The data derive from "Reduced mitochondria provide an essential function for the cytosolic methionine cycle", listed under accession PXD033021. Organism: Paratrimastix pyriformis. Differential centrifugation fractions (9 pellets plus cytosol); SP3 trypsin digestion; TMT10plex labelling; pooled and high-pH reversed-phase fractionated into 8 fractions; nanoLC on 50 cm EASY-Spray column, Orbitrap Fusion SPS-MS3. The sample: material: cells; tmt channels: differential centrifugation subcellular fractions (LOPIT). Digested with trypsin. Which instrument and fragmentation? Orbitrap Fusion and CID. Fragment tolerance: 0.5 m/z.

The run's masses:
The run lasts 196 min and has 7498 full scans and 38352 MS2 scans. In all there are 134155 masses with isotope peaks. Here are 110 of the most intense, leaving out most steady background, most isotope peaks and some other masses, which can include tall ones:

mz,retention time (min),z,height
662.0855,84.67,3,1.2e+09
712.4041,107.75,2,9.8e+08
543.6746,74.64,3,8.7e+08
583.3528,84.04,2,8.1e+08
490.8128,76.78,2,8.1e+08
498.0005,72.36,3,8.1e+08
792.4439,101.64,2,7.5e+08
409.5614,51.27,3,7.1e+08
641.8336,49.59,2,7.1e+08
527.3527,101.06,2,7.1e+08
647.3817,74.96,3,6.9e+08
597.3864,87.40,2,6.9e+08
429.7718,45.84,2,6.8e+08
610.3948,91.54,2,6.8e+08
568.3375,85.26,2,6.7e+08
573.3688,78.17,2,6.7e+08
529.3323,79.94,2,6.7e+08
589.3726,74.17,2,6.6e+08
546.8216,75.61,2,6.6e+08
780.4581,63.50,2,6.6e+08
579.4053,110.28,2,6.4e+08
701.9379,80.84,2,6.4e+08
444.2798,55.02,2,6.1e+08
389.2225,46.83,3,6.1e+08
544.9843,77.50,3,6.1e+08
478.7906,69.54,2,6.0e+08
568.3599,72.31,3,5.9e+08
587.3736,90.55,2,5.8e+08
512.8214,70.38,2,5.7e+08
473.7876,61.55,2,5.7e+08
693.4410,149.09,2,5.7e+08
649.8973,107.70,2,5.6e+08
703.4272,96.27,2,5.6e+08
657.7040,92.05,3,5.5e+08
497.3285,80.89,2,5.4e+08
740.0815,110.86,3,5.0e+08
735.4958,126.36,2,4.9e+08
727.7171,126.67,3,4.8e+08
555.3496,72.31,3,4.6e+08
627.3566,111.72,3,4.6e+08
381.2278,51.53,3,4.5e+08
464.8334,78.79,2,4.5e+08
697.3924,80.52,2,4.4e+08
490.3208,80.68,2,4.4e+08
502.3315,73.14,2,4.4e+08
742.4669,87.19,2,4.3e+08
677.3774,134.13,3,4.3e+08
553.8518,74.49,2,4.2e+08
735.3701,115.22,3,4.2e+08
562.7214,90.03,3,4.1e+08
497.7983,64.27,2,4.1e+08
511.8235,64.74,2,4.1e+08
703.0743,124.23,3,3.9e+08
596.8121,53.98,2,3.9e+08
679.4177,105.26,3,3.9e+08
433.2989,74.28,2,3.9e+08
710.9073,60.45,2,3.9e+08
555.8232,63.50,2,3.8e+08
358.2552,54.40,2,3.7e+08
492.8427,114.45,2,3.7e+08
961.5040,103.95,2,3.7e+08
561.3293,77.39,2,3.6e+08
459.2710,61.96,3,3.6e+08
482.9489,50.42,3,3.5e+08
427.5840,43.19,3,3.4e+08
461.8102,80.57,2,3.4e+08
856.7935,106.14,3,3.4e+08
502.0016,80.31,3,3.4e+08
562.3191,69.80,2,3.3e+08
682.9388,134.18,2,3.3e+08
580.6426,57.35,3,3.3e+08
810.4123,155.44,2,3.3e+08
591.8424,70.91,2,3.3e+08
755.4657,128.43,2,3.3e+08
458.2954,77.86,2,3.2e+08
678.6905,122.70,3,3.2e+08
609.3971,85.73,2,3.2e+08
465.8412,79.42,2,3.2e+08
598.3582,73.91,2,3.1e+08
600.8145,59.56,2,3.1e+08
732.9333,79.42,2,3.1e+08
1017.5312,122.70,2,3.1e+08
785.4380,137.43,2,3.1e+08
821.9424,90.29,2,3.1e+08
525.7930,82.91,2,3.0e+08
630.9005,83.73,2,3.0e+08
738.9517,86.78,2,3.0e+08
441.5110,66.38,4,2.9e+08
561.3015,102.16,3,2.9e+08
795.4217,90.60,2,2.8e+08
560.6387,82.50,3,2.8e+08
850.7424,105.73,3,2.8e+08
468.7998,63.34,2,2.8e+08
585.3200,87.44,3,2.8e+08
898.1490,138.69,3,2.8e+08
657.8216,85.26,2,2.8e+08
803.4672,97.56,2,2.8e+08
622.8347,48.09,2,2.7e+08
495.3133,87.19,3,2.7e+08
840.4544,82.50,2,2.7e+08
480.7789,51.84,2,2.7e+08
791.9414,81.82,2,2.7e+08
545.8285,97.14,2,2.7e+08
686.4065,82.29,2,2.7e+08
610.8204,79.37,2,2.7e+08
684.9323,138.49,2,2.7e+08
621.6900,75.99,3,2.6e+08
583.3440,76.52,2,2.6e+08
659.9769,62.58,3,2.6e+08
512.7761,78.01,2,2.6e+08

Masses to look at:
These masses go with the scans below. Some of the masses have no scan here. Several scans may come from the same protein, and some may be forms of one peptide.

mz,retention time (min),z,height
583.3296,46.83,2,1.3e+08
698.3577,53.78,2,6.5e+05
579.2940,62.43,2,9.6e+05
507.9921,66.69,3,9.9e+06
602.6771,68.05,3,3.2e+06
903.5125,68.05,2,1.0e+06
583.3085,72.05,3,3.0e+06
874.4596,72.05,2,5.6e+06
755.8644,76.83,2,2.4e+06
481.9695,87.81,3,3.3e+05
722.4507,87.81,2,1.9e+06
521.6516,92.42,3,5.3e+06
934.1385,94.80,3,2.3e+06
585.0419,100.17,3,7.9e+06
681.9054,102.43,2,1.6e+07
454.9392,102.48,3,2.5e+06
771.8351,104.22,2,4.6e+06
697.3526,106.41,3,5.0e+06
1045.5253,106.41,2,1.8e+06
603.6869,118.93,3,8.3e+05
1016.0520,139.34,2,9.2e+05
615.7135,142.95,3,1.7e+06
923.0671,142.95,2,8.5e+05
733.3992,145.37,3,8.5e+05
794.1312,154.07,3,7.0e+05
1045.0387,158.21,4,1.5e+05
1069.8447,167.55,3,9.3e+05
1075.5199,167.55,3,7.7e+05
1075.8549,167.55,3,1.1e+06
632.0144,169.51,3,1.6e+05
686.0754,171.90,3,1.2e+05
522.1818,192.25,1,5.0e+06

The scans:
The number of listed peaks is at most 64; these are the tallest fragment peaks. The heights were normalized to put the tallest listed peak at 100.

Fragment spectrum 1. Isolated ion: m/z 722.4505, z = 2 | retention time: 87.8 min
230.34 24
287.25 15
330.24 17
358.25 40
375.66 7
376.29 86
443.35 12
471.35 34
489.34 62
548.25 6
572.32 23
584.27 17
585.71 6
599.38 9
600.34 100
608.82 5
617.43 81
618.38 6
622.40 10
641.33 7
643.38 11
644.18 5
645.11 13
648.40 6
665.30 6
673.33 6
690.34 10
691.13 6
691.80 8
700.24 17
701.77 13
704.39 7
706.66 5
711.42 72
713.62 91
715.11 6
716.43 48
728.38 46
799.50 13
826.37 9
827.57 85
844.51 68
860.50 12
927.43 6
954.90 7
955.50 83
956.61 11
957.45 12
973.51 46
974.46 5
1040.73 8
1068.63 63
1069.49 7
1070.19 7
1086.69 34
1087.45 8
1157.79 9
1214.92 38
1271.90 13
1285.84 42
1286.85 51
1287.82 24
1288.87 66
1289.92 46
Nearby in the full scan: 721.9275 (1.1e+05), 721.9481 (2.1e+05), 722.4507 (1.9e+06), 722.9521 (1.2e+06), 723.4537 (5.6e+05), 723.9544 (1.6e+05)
Marked peaks: 287.25: b1; 330.24: a2; 358.25: b2; 376.29: y1; 443.35: a3; 471.35: b3; 489.34: y2; 572.32: a4; 599.38: y3-H2O; 600.34: b4; 617.43: y3; 618.38: y3 13C; 711.42: b5-NH3; 713.62: parent-H2O(2+); 716.43: y4; 728.38: b5; 799.50: a6; 827.57: b6; 844.51: y5; 955.50: b7; 956.61: b7 13C; 973.51: y6; 974.46: y6 13C; 1068.63: b8; 1069.49: b8 13C; 1086.69: y7; 1157.79: y8
Interpretation: [TMT6plex]-GALEQVQIK[TMT6plex]
Estimated confidence: 99%
Source protein: Trafficking protein particle complex subunit (PAPYR_7295, A0ABQ8UDG2)

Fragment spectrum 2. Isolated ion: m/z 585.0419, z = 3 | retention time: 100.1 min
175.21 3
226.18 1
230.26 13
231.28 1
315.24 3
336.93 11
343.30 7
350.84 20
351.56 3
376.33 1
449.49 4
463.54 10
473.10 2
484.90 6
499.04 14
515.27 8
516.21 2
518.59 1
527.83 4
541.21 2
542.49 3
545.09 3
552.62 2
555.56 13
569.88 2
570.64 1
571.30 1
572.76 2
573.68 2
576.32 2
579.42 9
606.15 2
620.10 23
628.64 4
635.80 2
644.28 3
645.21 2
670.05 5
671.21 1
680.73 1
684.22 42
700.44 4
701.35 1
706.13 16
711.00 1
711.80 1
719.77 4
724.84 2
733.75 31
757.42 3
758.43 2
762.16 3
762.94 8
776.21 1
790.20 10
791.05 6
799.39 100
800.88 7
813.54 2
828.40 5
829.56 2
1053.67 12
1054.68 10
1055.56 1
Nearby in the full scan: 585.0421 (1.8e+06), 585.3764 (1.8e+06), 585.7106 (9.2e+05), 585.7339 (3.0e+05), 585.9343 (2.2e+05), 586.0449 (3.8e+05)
Marked peaks: 175.21: y1; 315.24: a1; 343.30: b1; 350.84: b2(2+); 463.54: b4(2+); 499.04: b5(2+); 515.27: y4; 516.21: y4 13C; 555.56: b6(2+); 579.42: parent-H2O(3+); 620.10: b7(2+); 644.28: y5; 645.21: y5 13C; 684.22: b8(2+); 700.44: b2; 701.35: b2 13C; 706.13: y10(2+); 733.75: b9(2+); 757.42: y6; 758.43: y6 13C; 790.20: b10(2+); 828.40: y7; 829.56: y7 13C; 1053.67: y9; 1054.68: y9 13C
Interpretation: [TMT6plex]-LK[TMT6plex]PQALEQVLR
Estimated confidence: 99%
Source protein: Selenide (PAPYR_6069, A0ABQ8UND8)

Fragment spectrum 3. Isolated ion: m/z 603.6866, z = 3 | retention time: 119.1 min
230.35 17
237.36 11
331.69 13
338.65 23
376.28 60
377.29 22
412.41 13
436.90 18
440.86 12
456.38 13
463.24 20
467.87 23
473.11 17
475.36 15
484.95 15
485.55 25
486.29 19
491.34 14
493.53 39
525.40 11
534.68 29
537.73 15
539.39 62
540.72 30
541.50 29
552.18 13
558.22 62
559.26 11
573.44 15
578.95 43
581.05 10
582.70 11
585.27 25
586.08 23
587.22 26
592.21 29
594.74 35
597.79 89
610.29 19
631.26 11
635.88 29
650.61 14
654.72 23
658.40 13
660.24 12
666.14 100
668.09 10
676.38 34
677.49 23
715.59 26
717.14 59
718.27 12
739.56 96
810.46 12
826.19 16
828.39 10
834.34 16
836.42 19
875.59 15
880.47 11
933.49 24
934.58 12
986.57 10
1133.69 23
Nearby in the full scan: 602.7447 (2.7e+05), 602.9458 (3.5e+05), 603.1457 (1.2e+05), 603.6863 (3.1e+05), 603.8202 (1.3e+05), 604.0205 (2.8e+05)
Marked peaks: -
Interpretation: none found

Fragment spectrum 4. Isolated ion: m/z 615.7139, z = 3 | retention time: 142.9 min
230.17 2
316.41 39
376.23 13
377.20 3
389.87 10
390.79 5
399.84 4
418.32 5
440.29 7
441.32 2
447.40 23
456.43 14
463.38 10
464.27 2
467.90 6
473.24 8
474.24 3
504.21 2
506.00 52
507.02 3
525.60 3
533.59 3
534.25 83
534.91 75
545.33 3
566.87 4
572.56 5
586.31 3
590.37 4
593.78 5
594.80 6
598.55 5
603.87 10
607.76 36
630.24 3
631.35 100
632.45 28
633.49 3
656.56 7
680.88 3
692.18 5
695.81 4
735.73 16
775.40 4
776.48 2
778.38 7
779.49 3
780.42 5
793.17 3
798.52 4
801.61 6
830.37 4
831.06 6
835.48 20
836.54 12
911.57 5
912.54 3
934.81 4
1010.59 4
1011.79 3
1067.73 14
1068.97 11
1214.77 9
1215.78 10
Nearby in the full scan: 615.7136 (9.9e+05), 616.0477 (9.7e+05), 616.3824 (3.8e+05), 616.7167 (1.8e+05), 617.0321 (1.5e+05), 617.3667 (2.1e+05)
Marked peaks: 316.41: y4(2+); 376.23: y1; 377.20: y1 13C; 389.87: y5(2+); 440.29: b2; 441.32: b2 13C; 447.40: b7-H2O(2+); 456.43: b7(2+); 463.38: y2; 464.27: y2 13C; 467.90: y7(2+); 506.00: b8(2+); 534.25: y3; 598.55: b4; 607.76: b10(2+); 631.35: y4; 632.45: y4 13C; 656.56: b11(2+); 735.73: b13(2+); 778.38: y5; 779.49: y5 13C; 780.42: b6-H2O; 798.52: b6; 835.48: y6; 836.54: y6 13C; 911.57: b7; 912.54: b7 13C; 1010.59: b8; 1067.73: b9; 1214.77: b10
Interpretation: [TMT6plex]-PISALSIVGFPASK[TMT6plex]
Estimated confidence: 99%
Source protein: Selenide (PAPYR_6069, A0ABQ8UND8)

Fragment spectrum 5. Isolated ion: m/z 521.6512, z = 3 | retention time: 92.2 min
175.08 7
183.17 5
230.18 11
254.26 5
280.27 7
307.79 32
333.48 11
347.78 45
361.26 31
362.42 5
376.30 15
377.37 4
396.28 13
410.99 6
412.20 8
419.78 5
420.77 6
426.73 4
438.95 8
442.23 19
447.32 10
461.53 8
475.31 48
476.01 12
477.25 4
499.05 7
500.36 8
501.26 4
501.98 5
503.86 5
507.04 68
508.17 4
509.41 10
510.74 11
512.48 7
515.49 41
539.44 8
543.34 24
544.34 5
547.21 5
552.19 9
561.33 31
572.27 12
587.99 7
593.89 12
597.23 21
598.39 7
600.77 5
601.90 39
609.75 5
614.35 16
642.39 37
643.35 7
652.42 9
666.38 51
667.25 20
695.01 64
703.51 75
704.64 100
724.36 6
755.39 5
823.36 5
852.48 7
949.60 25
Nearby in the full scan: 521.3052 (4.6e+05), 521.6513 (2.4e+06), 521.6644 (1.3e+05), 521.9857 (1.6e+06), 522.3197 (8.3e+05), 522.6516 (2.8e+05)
Marked peaks: 175.08: y1; 307.79: b3(2+); 361.26: b1; 362.42: b1 13C; 426.73: y8(2+); 442.23: y4; 461.53: b6(2+); 475.31: y9(2+); 510.74: b7(2+); 543.34: y5; 561.33: b8(2+); 601.90: y11(2+); 614.35: b3; 642.39: y6; 643.35: y6 13C; 666.38: b10(2+); 695.01: b11(2+); 755.39: y7; 852.48: y8; 949.60: y9
Interpretation: [TMT6plex]-MPRPPIVTPLGR
Estimated confidence: 99%
Source protein: glutamate--tRNA ligase (PAPYR_6554, A0ABQ8UM84)

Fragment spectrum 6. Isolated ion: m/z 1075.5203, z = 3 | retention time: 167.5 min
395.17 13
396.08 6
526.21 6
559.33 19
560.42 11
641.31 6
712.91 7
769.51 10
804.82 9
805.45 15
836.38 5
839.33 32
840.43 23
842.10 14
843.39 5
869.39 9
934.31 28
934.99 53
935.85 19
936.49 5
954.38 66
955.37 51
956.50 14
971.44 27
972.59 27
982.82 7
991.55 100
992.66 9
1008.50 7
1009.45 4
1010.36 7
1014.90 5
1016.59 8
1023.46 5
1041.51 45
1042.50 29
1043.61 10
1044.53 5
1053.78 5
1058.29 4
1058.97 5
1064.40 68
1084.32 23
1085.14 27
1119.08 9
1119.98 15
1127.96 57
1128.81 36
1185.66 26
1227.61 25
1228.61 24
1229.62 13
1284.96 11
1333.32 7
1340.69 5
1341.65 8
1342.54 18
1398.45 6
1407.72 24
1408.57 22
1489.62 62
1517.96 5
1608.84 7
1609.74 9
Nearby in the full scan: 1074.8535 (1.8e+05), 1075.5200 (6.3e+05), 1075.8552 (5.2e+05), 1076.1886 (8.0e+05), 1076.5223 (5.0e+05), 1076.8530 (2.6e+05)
Marked peaks: 395.17: y3; 526.21: y4; 559.33: b3; 641.31: y5; 712.91: b12(2+); 769.51: b13(2+); 804.82: b14(2+); 839.33: y7; 869.39: b15(2+); 936.49: y8-H2O; 954.38: y8; 971.44: b7; 1023.46: y9-H2O; 1041.51: y9; 1042.50: y9 13C; 1227.61: y10; 1284.96: y23(2+); 1333.32: y24(2+); 1407.72: b12-NH3; 1408.57: b12-NH3 13C; 1608.84: b14
Interpretation: [TMT6plex]-VTEPGEEPGEGLLAQM[Oxidation]LWSDPTDMYGR picked at isotope +1
Estimated confidence: 80%
Lower-ranked matches: [TMT6plex]-VTEPGEEPGEGLLAQ[Deamidated]M[Oxidation]LWSDPTDMYGR, probability 10%
Source protein: Serine/threonine-protein phosphatase (PAPYR_9186, A0ABQ8UD17)

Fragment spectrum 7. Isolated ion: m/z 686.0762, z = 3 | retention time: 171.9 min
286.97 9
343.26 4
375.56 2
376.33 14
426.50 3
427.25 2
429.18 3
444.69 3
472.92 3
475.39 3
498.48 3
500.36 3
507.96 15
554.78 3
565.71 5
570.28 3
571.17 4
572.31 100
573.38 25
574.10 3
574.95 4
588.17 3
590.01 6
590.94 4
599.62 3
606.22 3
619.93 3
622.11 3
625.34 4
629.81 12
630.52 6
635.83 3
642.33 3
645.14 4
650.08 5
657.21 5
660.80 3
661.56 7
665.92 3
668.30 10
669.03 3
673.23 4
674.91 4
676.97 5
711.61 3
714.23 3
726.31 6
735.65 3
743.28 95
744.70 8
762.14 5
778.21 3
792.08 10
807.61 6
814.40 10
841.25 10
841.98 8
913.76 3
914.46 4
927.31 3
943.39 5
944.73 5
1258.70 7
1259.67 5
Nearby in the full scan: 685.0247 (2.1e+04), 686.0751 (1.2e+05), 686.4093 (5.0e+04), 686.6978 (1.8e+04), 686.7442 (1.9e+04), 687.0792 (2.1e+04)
Marked peaks: 286.97: y3(2+); 376.33: y1; 475.39: y2; 507.96: b7(2+); 572.31: y3; 573.38: y3 13C; 629.81: b9(2+); 668.30: y4-NH3; 743.28: b4 or b11(2+); 814.40: b5; 841.25: b13(2+); 943.39: b6; 1258.70: b9; 1259.67: b9 13C
Interpretation: [TMT6plex]-LTWLAEAEDLLPVK[TMT6plex]
Estimated confidence: 99%
Source protein: glutamate--tRNA ligase (PAPYR_6554, A0ABQ8UM84)

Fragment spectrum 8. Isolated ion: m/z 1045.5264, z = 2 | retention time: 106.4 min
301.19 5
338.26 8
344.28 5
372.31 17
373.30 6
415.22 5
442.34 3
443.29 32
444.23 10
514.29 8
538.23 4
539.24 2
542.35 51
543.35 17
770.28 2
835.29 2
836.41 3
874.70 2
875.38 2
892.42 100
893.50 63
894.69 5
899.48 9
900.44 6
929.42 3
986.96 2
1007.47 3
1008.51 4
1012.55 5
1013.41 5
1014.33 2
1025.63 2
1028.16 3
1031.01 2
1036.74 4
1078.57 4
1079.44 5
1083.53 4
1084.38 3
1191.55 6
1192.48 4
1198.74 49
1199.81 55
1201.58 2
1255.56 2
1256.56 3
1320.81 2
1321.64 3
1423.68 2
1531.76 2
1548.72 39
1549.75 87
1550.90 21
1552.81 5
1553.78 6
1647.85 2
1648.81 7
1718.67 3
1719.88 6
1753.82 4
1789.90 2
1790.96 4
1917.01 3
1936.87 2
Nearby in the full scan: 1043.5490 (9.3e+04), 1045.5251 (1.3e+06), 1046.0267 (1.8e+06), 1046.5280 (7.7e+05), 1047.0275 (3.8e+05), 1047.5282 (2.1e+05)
Marked peaks: 301.19: b1; 338.26: y2; 344.28: a2; 372.31: b2; 415.22: a3; 443.29: b3; 444.23: b3 13C; 514.29: a4; 538.23: y4; 539.24: y4 13C; 542.35: b4; 543.35: b4 13C; 835.29: y7; 875.38: y8-NH3; 892.42: y8; 893.50: y8 13C; 899.48: b7; 900.44: b7 13C; 1007.47: y9; 1012.55: b8; 1036.74: parent-H2O(2+); 1078.57: y10; 1083.53: b9; 1191.55: y11; 1192.48: y11 13C; 1198.74: b10; 1423.68: b13; 1531.76: y14-NH3; 1548.72: y14; 1552.81: b14; 1647.85: y15; 1718.67: y16; 1789.90: y17
Interpretation: [TMT6plex]-AAAVPMEIADGPAEAEYR
Estimated confidence: 99%
Source protein: glutamate--tRNA ligase (PAPYR_6554, A0ABQ8UM84)

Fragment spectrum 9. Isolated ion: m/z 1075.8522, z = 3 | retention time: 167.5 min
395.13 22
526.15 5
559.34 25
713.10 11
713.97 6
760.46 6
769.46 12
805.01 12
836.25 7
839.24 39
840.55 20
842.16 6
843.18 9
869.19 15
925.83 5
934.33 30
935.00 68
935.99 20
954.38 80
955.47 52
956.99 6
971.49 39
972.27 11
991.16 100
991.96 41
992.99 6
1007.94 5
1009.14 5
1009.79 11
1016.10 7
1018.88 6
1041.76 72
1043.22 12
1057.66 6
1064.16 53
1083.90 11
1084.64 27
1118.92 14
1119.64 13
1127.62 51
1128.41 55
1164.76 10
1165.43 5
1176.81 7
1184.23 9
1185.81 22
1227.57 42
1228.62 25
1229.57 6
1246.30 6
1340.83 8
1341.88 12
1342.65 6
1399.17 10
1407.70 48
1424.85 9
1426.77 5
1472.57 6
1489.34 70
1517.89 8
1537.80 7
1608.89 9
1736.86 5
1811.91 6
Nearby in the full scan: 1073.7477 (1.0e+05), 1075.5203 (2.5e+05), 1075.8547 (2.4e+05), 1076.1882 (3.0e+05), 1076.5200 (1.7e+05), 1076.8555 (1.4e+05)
Marked peaks: 395.13: y3; 526.15: y4; 559.34: b3; 760.46: b13-H2O(2+); 769.46: b13(2+); 805.01: b14(2+); 839.24: y7; 869.19: b15(2+); 954.38: y8; 955.47: y8 13C; 956.99: y16(2+); 971.49: b7; 1184.23: b20-H2O(2+); 1227.57: y10; 1228.62: y10 13C; 1340.83: b23-H2O(2+) or y11; 1424.85: b12; 1537.80: b13; 1608.89: b14; 1736.86: b15
Interpretation: [TMT6plex]-VTEPGEEPGEGLLAQM[Oxidation]LWSDPTDMYGR picked at isotope +2
Estimated confidence: 85%
Source protein: Serine/threonine-protein phosphatase (PAPYR_9186, A0ABQ8UD17)

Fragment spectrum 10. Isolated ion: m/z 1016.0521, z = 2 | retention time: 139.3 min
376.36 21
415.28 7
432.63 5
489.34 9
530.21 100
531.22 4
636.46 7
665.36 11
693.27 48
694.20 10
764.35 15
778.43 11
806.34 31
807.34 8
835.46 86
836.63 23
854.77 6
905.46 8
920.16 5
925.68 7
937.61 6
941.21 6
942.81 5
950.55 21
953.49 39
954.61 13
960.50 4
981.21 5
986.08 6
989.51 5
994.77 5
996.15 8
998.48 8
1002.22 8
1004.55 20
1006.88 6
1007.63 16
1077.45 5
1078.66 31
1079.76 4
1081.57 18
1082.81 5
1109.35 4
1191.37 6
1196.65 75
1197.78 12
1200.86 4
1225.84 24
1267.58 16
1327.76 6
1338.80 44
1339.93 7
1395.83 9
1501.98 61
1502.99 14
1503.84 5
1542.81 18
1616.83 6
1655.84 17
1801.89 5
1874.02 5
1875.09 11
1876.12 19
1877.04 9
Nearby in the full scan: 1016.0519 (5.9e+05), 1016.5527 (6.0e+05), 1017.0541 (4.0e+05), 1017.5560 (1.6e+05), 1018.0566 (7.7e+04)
Marked peaks: 376.36: y1; 415.28: b2-NH3; 489.34: y2; 636.46: y3; 665.36: a4; 693.27: b4; 694.20: b4 13C; 764.35: b5; 950.55: y6-NH3; 989.51: b7-H2O; 1267.58: y9; 1338.80: y10; 1339.93: y10 13C; 1395.83: b11; 1542.81: b12; 1655.84: b13
Interpretation: [TMT6plex]-MANFARSGEMAFLK[TMT6plex]
Estimated confidence: 75%
Source protein: Trafficking protein particle complex subunit (PAPYR_7295, A0ABQ8UDG2), if the peptide is right

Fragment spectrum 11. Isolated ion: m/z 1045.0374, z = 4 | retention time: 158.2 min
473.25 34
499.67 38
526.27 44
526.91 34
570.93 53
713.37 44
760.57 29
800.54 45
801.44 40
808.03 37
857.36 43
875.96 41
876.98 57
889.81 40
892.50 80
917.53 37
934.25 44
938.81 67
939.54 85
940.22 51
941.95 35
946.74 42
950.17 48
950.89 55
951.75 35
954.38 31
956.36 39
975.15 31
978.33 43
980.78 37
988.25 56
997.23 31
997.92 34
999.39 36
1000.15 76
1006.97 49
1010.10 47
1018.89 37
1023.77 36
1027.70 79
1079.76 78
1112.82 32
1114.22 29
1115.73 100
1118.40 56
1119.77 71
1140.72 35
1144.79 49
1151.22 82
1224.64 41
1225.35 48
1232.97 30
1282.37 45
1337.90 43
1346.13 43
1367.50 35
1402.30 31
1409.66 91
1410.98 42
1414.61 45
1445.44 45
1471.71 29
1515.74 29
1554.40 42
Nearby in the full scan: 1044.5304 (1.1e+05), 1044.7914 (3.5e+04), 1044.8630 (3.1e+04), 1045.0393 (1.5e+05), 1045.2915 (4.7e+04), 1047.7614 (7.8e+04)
Marked peaks: 760.57: y6-H2O; 1115.73: y19(2+); 1140.72: b10; 1151.22: y20(2+); 1224.64: y21(2+); 1346.13: y23(2+); 1409.66: y24(2+); 1445.44: y25(2+); 1554.40: y27(2+)
Interpretation: [TMT6plex]-ILVGLGDTAAFAQQNFAAFEMPTQPAPPREPYN[Deamidated]IDR picked at isotope +1
Estimated confidence: 50%
Lower-ranked matches: [TMT6plex]-ILVGLGDTAAFAQQNFAAFEMPTQPAPPREPYNIDR picked at isotope +2, probability 15%
Source protein: Selenide (PAPYR_6069, A0ABQ8UND8), if the peptide is right

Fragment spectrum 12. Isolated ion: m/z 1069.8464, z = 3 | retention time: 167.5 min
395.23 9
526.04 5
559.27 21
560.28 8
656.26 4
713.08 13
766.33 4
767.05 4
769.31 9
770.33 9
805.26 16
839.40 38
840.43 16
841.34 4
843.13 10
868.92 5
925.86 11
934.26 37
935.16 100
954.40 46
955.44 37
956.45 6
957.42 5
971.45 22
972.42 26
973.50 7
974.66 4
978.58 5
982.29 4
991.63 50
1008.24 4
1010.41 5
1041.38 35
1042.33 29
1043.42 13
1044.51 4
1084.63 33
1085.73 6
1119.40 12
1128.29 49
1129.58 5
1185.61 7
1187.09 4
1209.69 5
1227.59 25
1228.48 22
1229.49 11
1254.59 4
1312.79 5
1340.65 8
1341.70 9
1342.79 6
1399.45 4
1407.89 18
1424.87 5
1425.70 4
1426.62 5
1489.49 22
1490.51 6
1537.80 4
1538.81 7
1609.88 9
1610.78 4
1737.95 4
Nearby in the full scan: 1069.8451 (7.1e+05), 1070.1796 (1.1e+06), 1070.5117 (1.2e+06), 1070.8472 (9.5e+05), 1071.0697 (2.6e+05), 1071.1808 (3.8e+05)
Marked peaks: 395.23: y3; 559.27: b3; 560.28: b3 13C; 656.26: b4; 713.08: b12(2+); 769.31: b13(2+); 805.26: b14(2+); 839.40: y7; 840.43: y7 13C; 868.92: b15(2+); 934.26: b16(2+); 954.40: y8; 971.45: b7; 1041.38: y9; 1042.33: y9 13C; 1119.40: y20(2+); 1227.59: y10; 1228.48: y10 13C; 1254.59: b10; 1340.65: y11; 1341.70: b23(2+); 1537.80: b13
Interpretation: [TMT6plex]-VTEPGEEPGEGLLAQMLWSDPTDMYGR
Estimated confidence: 99%
Source protein: Serine/threonine-protein phosphatase (PAPYR_9186, A0ABQ8UD17)

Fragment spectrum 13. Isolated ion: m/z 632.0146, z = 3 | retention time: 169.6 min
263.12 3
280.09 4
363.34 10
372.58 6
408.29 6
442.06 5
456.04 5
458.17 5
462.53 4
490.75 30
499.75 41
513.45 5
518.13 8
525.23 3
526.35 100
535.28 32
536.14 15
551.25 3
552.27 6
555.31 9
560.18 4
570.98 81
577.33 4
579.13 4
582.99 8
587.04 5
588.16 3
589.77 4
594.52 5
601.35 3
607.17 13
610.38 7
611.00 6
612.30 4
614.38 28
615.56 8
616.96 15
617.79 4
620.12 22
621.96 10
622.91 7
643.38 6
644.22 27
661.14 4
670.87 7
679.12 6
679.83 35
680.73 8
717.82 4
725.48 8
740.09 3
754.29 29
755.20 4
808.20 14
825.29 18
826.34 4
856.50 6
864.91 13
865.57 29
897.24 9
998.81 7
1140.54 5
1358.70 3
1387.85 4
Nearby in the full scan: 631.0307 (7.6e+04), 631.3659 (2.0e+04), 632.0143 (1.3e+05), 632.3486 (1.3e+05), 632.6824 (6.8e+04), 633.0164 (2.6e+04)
Marked peaks: 280.09: y2; 363.34: b5(2+); 490.75: b8-H2O(2+); 499.75: b8(2+); 518.13: y4-H2O; 526.35: b9-H2O(2+); 535.28: b9(2+); 536.14: y4; 555.31: b3; 570.98: b10(2+); 607.17: y5; 612.30: b4; 644.22: b11(2+); 670.87: b12-H2O(2+); 679.83: b12(2+); 725.48: b5; 754.29: y6; 755.20: y6 13C; 808.20: b14(2+) or y7-NH3; 825.29: y7; 826.34: y7 13C; 864.91: b15(2+); 1140.54: b10; 1358.70: b12
Interpretation: [TMT6plex]-ILVGLGDTAAFAQQNF
Estimated confidence: 99%
Source protein: Selenide (PAPYR_6069, A0ABQ8UND8)

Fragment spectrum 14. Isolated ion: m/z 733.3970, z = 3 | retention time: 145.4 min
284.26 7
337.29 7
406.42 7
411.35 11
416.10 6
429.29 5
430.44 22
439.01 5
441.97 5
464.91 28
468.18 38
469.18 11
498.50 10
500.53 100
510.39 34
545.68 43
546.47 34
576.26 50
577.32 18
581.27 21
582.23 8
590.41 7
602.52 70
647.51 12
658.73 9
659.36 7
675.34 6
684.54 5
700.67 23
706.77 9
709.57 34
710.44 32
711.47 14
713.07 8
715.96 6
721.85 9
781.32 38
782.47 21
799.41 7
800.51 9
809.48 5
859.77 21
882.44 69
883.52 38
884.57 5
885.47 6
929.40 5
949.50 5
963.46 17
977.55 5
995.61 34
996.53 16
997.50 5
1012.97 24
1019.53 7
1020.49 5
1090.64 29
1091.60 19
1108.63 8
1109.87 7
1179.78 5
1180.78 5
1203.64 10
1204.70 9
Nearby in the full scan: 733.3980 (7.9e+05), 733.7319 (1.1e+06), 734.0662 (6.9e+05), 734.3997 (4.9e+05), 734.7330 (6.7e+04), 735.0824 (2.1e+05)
Marked peaks: 411.35: y3; 429.29: b2; 430.44: b5(2+); 441.97: y8(2+); 468.18: y4; 469.18: y4 13C; 498.50: y9(2+); 510.39: b6(2+); 576.26: b3; 577.32: b3 13C; 581.27: y5; 582.23: y5 13C; 590.41: y11(2+); 602.52: b8(2+); 658.73: b9(2+); 709.57: b10(2+); 781.32: y7; 782.47: y7 13C; 800.51: b12-H2O(2+); 809.48: b12(2+); 882.44: y8; 883.52: y8 13C; 963.46: b15(2+); 977.55: y9-H2O; 995.61: y9; 996.53: y9 13C; 1012.97: b16(2+); 1019.53: b6; 1020.49: b6 13C; 1090.64: b7 or y10-H2O; 1108.63: y10; 1179.78: y11; 1180.78: y11 13C; 1203.64: b8; 1204.70: b8 13C
Interpretation: [TMT6plex]-QAFPWC[Carbamidomethyl]ALLTAELGHVR
Estimated confidence: 99%
Source protein: glutamate--tRNA ligase (PAPYR_6554, A0ABQ8UM84)

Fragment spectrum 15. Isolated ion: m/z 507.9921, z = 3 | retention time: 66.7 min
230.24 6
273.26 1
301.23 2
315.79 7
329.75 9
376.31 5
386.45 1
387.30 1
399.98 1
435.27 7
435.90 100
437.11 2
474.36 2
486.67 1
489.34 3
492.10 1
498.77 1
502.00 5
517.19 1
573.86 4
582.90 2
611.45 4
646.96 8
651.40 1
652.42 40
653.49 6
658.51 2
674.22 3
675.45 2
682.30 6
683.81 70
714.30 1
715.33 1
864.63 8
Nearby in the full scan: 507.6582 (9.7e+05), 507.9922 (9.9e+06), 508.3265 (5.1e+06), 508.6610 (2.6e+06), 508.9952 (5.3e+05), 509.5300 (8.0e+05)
Marked peaks: 329.75: b2(2+); 376.31: y1; 435.90: b4(2+); 502.00: parent-H2O(3+); 573.86: b6(2+); 611.45: y6(2+); 652.42: y3; 653.49: y3 13C; 658.51: b2; 864.63: y5
Interpretation: [TMT6plex]-AK[TMT6plex]PDLYK[TMT6plex]
Estimated confidence: 80%
Source protein: rRNA-processing protein FYV7 (PAPYR_10340, A0ABQ8UAB2), if the peptide is right

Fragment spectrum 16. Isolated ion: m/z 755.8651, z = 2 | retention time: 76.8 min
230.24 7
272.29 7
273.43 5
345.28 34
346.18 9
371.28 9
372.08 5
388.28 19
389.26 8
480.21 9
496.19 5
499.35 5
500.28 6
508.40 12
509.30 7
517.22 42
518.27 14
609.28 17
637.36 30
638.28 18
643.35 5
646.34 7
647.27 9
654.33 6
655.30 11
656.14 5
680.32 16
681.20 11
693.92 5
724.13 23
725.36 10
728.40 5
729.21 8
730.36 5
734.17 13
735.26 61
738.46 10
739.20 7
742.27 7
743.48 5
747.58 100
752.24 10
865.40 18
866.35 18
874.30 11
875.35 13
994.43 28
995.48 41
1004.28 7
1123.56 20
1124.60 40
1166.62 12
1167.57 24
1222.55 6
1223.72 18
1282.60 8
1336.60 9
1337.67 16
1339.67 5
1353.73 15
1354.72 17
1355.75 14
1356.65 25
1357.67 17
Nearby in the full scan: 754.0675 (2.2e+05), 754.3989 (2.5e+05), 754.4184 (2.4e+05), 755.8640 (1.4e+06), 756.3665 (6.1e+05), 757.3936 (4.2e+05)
Marked peaks: 272.29: y2-NH3; 345.28: b1; 371.28: y3-NH3 or y6-H2O(2+); 388.28: y3; 480.21: a2; 499.35: y4-H2O; 500.28: y4-NH3; 508.40: b2; 517.22: y4; 518.27: y4 13C; 609.28: a3; 637.36: b3; 646.34: y5; 752.24: b4; 865.40: b5; 994.43: b6; 1123.56: b7; 1166.62: y9; 1222.55: b8; 1336.60: b9
Interpretation: [TMT6plex]-DYEDIEEVNR
Estimated confidence: 99%
Source protein: Trafficking protein particle complex subunit (PAPYR_7295, A0ABQ8UDG2)

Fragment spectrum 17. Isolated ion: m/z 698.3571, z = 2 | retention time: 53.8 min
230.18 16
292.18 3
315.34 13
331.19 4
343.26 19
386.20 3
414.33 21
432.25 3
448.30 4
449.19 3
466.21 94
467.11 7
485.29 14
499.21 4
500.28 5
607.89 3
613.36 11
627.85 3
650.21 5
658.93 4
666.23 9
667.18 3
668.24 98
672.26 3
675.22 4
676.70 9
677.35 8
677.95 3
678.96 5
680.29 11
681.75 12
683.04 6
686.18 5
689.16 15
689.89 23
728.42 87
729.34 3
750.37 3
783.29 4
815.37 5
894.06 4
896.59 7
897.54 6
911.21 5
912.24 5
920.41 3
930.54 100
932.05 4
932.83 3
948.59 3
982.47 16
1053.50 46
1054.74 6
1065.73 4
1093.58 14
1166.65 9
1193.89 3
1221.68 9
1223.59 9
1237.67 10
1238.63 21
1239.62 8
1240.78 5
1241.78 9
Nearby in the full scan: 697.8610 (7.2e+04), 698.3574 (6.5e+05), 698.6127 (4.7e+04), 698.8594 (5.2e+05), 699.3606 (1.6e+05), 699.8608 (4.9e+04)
Marked peaks: 315.34: a1; 343.26: b1; 414.33: b2; 448.30: y3-H2O; 466.21: y3; 467.11: y3 13C; 485.29: b3; 613.36: b4; 668.24: y5; 689.16: parent-H2O(2+); 728.42: b5; 729.34: b5 13C; 783.29: y6; 815.37: b6; 930.54: b7; 982.47: y8; 1053.50: y9; 1093.58: b8; 1221.68: b9
Interpretation: [TMT6plex]-IAAQDSDYQR
Estimated confidence: 99%
Source protein: EF-hand domain-containing protein (PAPYR_8418, A0ABQ8UE53)

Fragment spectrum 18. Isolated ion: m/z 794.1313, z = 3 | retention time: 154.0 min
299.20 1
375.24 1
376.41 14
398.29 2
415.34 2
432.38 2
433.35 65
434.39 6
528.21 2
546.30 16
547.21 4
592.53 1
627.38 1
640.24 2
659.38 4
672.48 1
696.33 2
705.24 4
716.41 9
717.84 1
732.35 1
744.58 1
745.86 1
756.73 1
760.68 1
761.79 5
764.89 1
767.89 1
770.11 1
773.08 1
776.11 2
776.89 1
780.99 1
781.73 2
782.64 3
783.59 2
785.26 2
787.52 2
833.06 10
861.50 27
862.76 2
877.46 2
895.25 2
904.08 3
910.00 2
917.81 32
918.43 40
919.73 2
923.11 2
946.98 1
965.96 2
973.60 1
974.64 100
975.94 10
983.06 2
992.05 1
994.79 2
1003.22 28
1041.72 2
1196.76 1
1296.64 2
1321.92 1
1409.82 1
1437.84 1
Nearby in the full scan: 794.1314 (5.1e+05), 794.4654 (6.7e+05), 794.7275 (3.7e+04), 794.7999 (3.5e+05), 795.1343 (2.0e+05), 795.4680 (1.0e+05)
Marked peaks: 376.41: y1; 415.34: y2-H2O; 433.35: y2; 434.39: y2 13C; 546.30: y3; 547.21: y3 13C; 659.38: y4; 705.24: b14(2+); 716.41: y5; 761.79: b15(2+); 833.06: b17(2+); 861.50: b18(2+); 918.43: b19(2+); 974.64: b20(2+); 1003.22: b21(2+)
Interpretation: NAIVTQGNEQLGAILAAGILGK[TMT6plex]
Estimated confidence: 99%
Source protein: Selenide (PAPYR_6069, A0ABQ8UND8)

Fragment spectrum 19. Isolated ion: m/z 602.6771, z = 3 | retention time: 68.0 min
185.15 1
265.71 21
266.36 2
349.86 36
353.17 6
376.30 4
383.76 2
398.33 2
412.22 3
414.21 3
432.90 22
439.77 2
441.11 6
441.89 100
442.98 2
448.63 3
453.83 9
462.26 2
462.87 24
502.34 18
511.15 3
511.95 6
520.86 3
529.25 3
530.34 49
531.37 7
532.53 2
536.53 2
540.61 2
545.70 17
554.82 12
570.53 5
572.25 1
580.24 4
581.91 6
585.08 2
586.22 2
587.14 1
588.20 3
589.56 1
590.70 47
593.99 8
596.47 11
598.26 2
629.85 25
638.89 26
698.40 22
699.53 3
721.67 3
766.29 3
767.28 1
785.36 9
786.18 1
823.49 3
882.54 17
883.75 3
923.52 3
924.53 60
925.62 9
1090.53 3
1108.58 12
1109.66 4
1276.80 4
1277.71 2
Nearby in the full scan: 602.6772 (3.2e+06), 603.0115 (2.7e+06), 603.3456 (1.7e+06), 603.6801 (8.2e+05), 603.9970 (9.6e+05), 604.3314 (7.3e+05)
Marked peaks: 265.71: y3(2+); 349.86: y5(2+); 376.30: y1; 412.22: b7(2+); 414.21: b2; 432.90: y7-H2O(2+); 441.89: y7(2+); 453.83: b8-H2O(2+); 462.87: b8(2+); 502.34: b9-H2O(2+); 520.86: y9(2+); 530.34: y3; 531.37: y3 13C; 545.70: b10-H2O(2+); 554.82: b10(2+); 580.24: b4-H2O; 629.85: b12-H2O(2+); 638.89: b12(2+); 698.40: y5; 699.53: y5 13C; 766.29: b6; 767.28: b6 13C; 785.36: y6; 786.18: y6 13C; 823.49: b7; 882.54: y7; 924.53: b8; 925.62: b8 13C; 1090.53: b10-H2O; 1108.58: b10; 1109.66: b10 13C; 1276.80: b12
Interpretation: [TMT6plex]-PSPSPAGTPSPAPGK[TMT6plex]
Estimated confidence: 99%
Source protein: glutamate--tRNA ligase (PAPYR_6554, A0ABQ8UM84)

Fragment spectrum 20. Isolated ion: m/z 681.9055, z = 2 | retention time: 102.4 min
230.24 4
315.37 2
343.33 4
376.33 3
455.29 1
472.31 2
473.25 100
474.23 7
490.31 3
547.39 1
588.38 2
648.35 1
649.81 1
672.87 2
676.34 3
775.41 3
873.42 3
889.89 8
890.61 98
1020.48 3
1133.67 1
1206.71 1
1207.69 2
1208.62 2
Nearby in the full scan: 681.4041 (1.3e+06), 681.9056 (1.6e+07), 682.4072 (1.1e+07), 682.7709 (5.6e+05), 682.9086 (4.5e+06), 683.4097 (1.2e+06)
Marked peaks: 343.33: b1; 376.33: y1; 455.29: y2-H2O; 472.31: b2-H2O; 473.25: y2; 474.23: y2 13C; 490.31: b2; 547.39: b3; 588.38: y3; 676.34: b4; 775.41: b5; 873.42: y6; 890.61: b6; 1020.48: y7
Interpretation: [TMT6plex]-LFGEVDPK[TMT6plex]
Estimated confidence: 99%
Source protein: glutamate--tRNA ligase (PAPYR_6554, A0ABQ8UM84)

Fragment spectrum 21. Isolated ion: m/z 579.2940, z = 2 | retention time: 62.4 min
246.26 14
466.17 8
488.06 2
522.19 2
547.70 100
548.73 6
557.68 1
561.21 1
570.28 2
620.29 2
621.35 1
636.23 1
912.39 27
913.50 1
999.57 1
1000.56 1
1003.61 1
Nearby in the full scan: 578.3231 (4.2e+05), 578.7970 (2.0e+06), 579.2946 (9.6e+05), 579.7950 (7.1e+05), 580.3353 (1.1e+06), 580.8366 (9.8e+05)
Marked peaks: 246.26: y2; 522.19: b2; 570.28: parent-H2O(2+); 912.39: b5; 913.50: b5 13C
Interpretation: [TMT6plex]-YEFQDAR
Estimated confidence: 30%
Source protein: EF-hand domain-containing protein (PAPYR_8418, A0ABQ8UE53), if the peptide is right

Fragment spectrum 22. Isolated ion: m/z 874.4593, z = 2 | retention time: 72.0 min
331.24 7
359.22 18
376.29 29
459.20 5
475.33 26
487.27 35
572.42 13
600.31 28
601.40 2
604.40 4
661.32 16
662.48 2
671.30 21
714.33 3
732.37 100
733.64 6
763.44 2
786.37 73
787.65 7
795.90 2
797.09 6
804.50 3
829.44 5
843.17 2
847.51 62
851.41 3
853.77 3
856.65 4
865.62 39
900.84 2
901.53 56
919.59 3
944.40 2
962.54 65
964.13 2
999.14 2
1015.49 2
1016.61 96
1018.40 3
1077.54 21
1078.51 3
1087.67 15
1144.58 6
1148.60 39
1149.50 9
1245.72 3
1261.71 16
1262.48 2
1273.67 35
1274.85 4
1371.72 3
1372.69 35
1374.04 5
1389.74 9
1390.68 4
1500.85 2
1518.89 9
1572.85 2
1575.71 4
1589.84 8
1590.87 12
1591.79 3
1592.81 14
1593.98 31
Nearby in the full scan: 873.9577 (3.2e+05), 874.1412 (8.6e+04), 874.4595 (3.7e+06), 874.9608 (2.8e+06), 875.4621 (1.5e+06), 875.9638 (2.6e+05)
Marked peaks: 331.24: a1; 359.22: b1; 376.29: y1; 459.20: a2; 475.33: y2; 487.27: b2; 572.42: a3; 600.31: b3; 601.40: b3 13C; 604.40: y3; 661.32: y4; 662.48: y4 13C; 671.30: b4; 732.37: y5; 786.37: b5; 829.44: y6-H2O; 847.51: y6; 865.62: parent-H2O(2+); 901.53: b6; 962.54: y7; 1016.61: b7; 1077.54: y8; 1078.51: y8 13C; 1087.67: b8; 1144.58: b9; 1148.60: y9; 1149.50: y9 13C; 1261.71: y10; 1273.67: b10; 1274.85: b10 13C; 1371.72: y11-H2O; 1372.69: b11; 1389.74: y11; 1390.68: y11 13C
Interpretation: [TMT6plex]-EQIADDDAGEVK[TMT6plex]
Estimated confidence: 99%
Source protein: rRNA-processing protein FYV7 (PAPYR_10340, A0ABQ8UAB2)

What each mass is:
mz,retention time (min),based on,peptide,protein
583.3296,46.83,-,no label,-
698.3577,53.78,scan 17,[TMT6plex]-IAAQDSDYQR,EF-hand domain-containing protein (A0ABQ8UE53)
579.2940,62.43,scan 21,[TMT6plex]-YEFQDAR (only a guess),"EF-hand domain-containing protein (A0ABQ8UE53), if the peptide is right"
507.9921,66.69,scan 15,[TMT6plex]-AK[TMT6plex]PDLYK[TMT6plex] (uncertain),"rRNA-processing protein FYV7 (A0ABQ8UAB2), if the peptide is right"
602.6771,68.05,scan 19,[TMT6plex]-PSPSPAGTPSPAPGK[TMT6plex],glutamate--tRNA ligase (A0ABQ8UM84)
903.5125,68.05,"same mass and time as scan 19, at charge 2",[TMT6plex]-PSPSPAGTPSPAPGK[TMT6plex],glutamate--tRNA ligase (A0ABQ8UM84)
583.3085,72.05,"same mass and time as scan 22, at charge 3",[TMT6plex]-EQIADDDAGEVK[TMT6plex],rRNA-processing protein FYV7 (A0ABQ8UAB2)
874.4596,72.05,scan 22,[TMT6plex]-EQIADDDAGEVK[TMT6plex],rRNA-processing protein FYV7 (A0ABQ8UAB2)
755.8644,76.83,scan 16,[TMT6plex]-DYEDIEEVNR,Trafficking protein particle complex subunit (A0ABQ8UDG2)
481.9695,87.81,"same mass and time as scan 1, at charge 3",[TMT6plex]-GALEQVQIK[TMT6plex],Trafficking protein particle complex subunit (A0ABQ8UDG2)
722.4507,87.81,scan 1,[TMT6plex]-GALEQVQIK[TMT6plex],Trafficking protein particle complex subunit (A0ABQ8UDG2)
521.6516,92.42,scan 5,[TMT6plex]-MPRPPIVTPLGR,glutamate--tRNA ligase (A0ABQ8UM84)
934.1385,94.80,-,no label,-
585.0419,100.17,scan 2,[TMT6plex]-LK[TMT6plex]PQALEQVLR,Selenide (A0ABQ8UND8)
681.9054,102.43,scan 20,[TMT6plex]-LFGEVDPK[TMT6plex],glutamate--tRNA ligase (A0ABQ8UM84)
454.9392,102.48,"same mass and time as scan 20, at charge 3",[TMT6plex]-LFGEVDPK[TMT6plex],glutamate--tRNA ligase (A0ABQ8UM84)
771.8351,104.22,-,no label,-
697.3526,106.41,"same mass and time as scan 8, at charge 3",[TMT6plex]-AAAVPMEIADGPAEAEYR,glutamate--tRNA ligase (A0ABQ8UM84)
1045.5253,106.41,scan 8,[TMT6plex]-AAAVPMEIADGPAEAEYR,glutamate--tRNA ligase (A0ABQ8UM84)
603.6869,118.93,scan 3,no label,-
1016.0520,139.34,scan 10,[TMT6plex]-MANFARSGEMAFLK[TMT6plex] (uncertain),"Trafficking protein particle complex subunit (A0ABQ8UDG2), if the peptide is right"
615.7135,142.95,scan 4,[TMT6plex]-PISALSIVGFPASK[TMT6plex],Selenide (A0ABQ8UND8)
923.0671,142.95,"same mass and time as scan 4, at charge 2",[TMT6plex]-PISALSIVGFPASK[TMT6plex],Selenide (A0ABQ8UND8)
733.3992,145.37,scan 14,[TMT6plex]-QAFPWC[Carbamidomethyl]ALLTAELGHVR,glutamate--tRNA ligase (A0ABQ8UM84)
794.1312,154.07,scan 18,NAIVTQGNEQLGAILAAGILGK[TMT6plex],Selenide (A0ABQ8UND8)
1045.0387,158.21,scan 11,[TMT6plex]-ILVGLGDTAAFAQQNFAAFEMPTQPAPPREPYN[Deamidated]IDR picked at isotope +1 (only a guess),"Selenide (A0ABQ8UND8), if the peptide is right"
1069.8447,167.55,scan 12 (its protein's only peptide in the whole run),[TMT6plex]-VTEPGEEPGEGLLAQMLWSDPTDMYGR,Serine/threonine-protein phosphatase (A0ABQ8UD17) (rests on one peptide)
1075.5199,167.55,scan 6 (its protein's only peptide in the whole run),[TMT6plex]-VTEPGEEPGEGLLAQM[Oxidation]LWSDPTDMYGR picked at isotope +1 (uncertain),Serine/threonine-protein phosphatase (A0ABQ8UD17) (rests on one peptide)
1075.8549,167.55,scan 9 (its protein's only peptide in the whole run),[TMT6plex]-VTEPGEEPGEGLLAQM[Oxidation]LWSDPTDMYGR picked at isotope +2,Serine/threonine-protein phosphatase (A0ABQ8UD17) (rests on one peptide)
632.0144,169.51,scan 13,[TMT6plex]-ILVGLGDTAAFAQQNF,Selenide (A0ABQ8UND8)
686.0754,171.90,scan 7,[TMT6plex]-LTWLAEAEDLLPVK[TMT6plex],glutamate--tRNA ligase (A0ABQ8UM84)
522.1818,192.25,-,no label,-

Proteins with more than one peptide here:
- Scans 1 and 16: 2 peptides of Trafficking protein particle complex subunit (PAPYR_7295, A0ABQ8UDG2). These scans cover residues 37-46 and 139-147 of its 183 residues. Scan 10 may belong here too.
- Scans 2, 4, 13 and 18: 4 peptides of Selenide (PAPYR_6069, A0ABQ8UND8). These scans cover residues 56-66, 135-148, 433-448 and 476-497 of its 580 residues. Scan 11 may belong here too.
- Scans 5, 7, 8, 14, 19 and 20: 6 peptides of glutamate--tRNA ligase (PAPYR_6554, A0ABQ8UM84). These scans cover residues 8-24, 128-135, 167-181, 199-210, 558-575 and 653-666 of its 756 residues.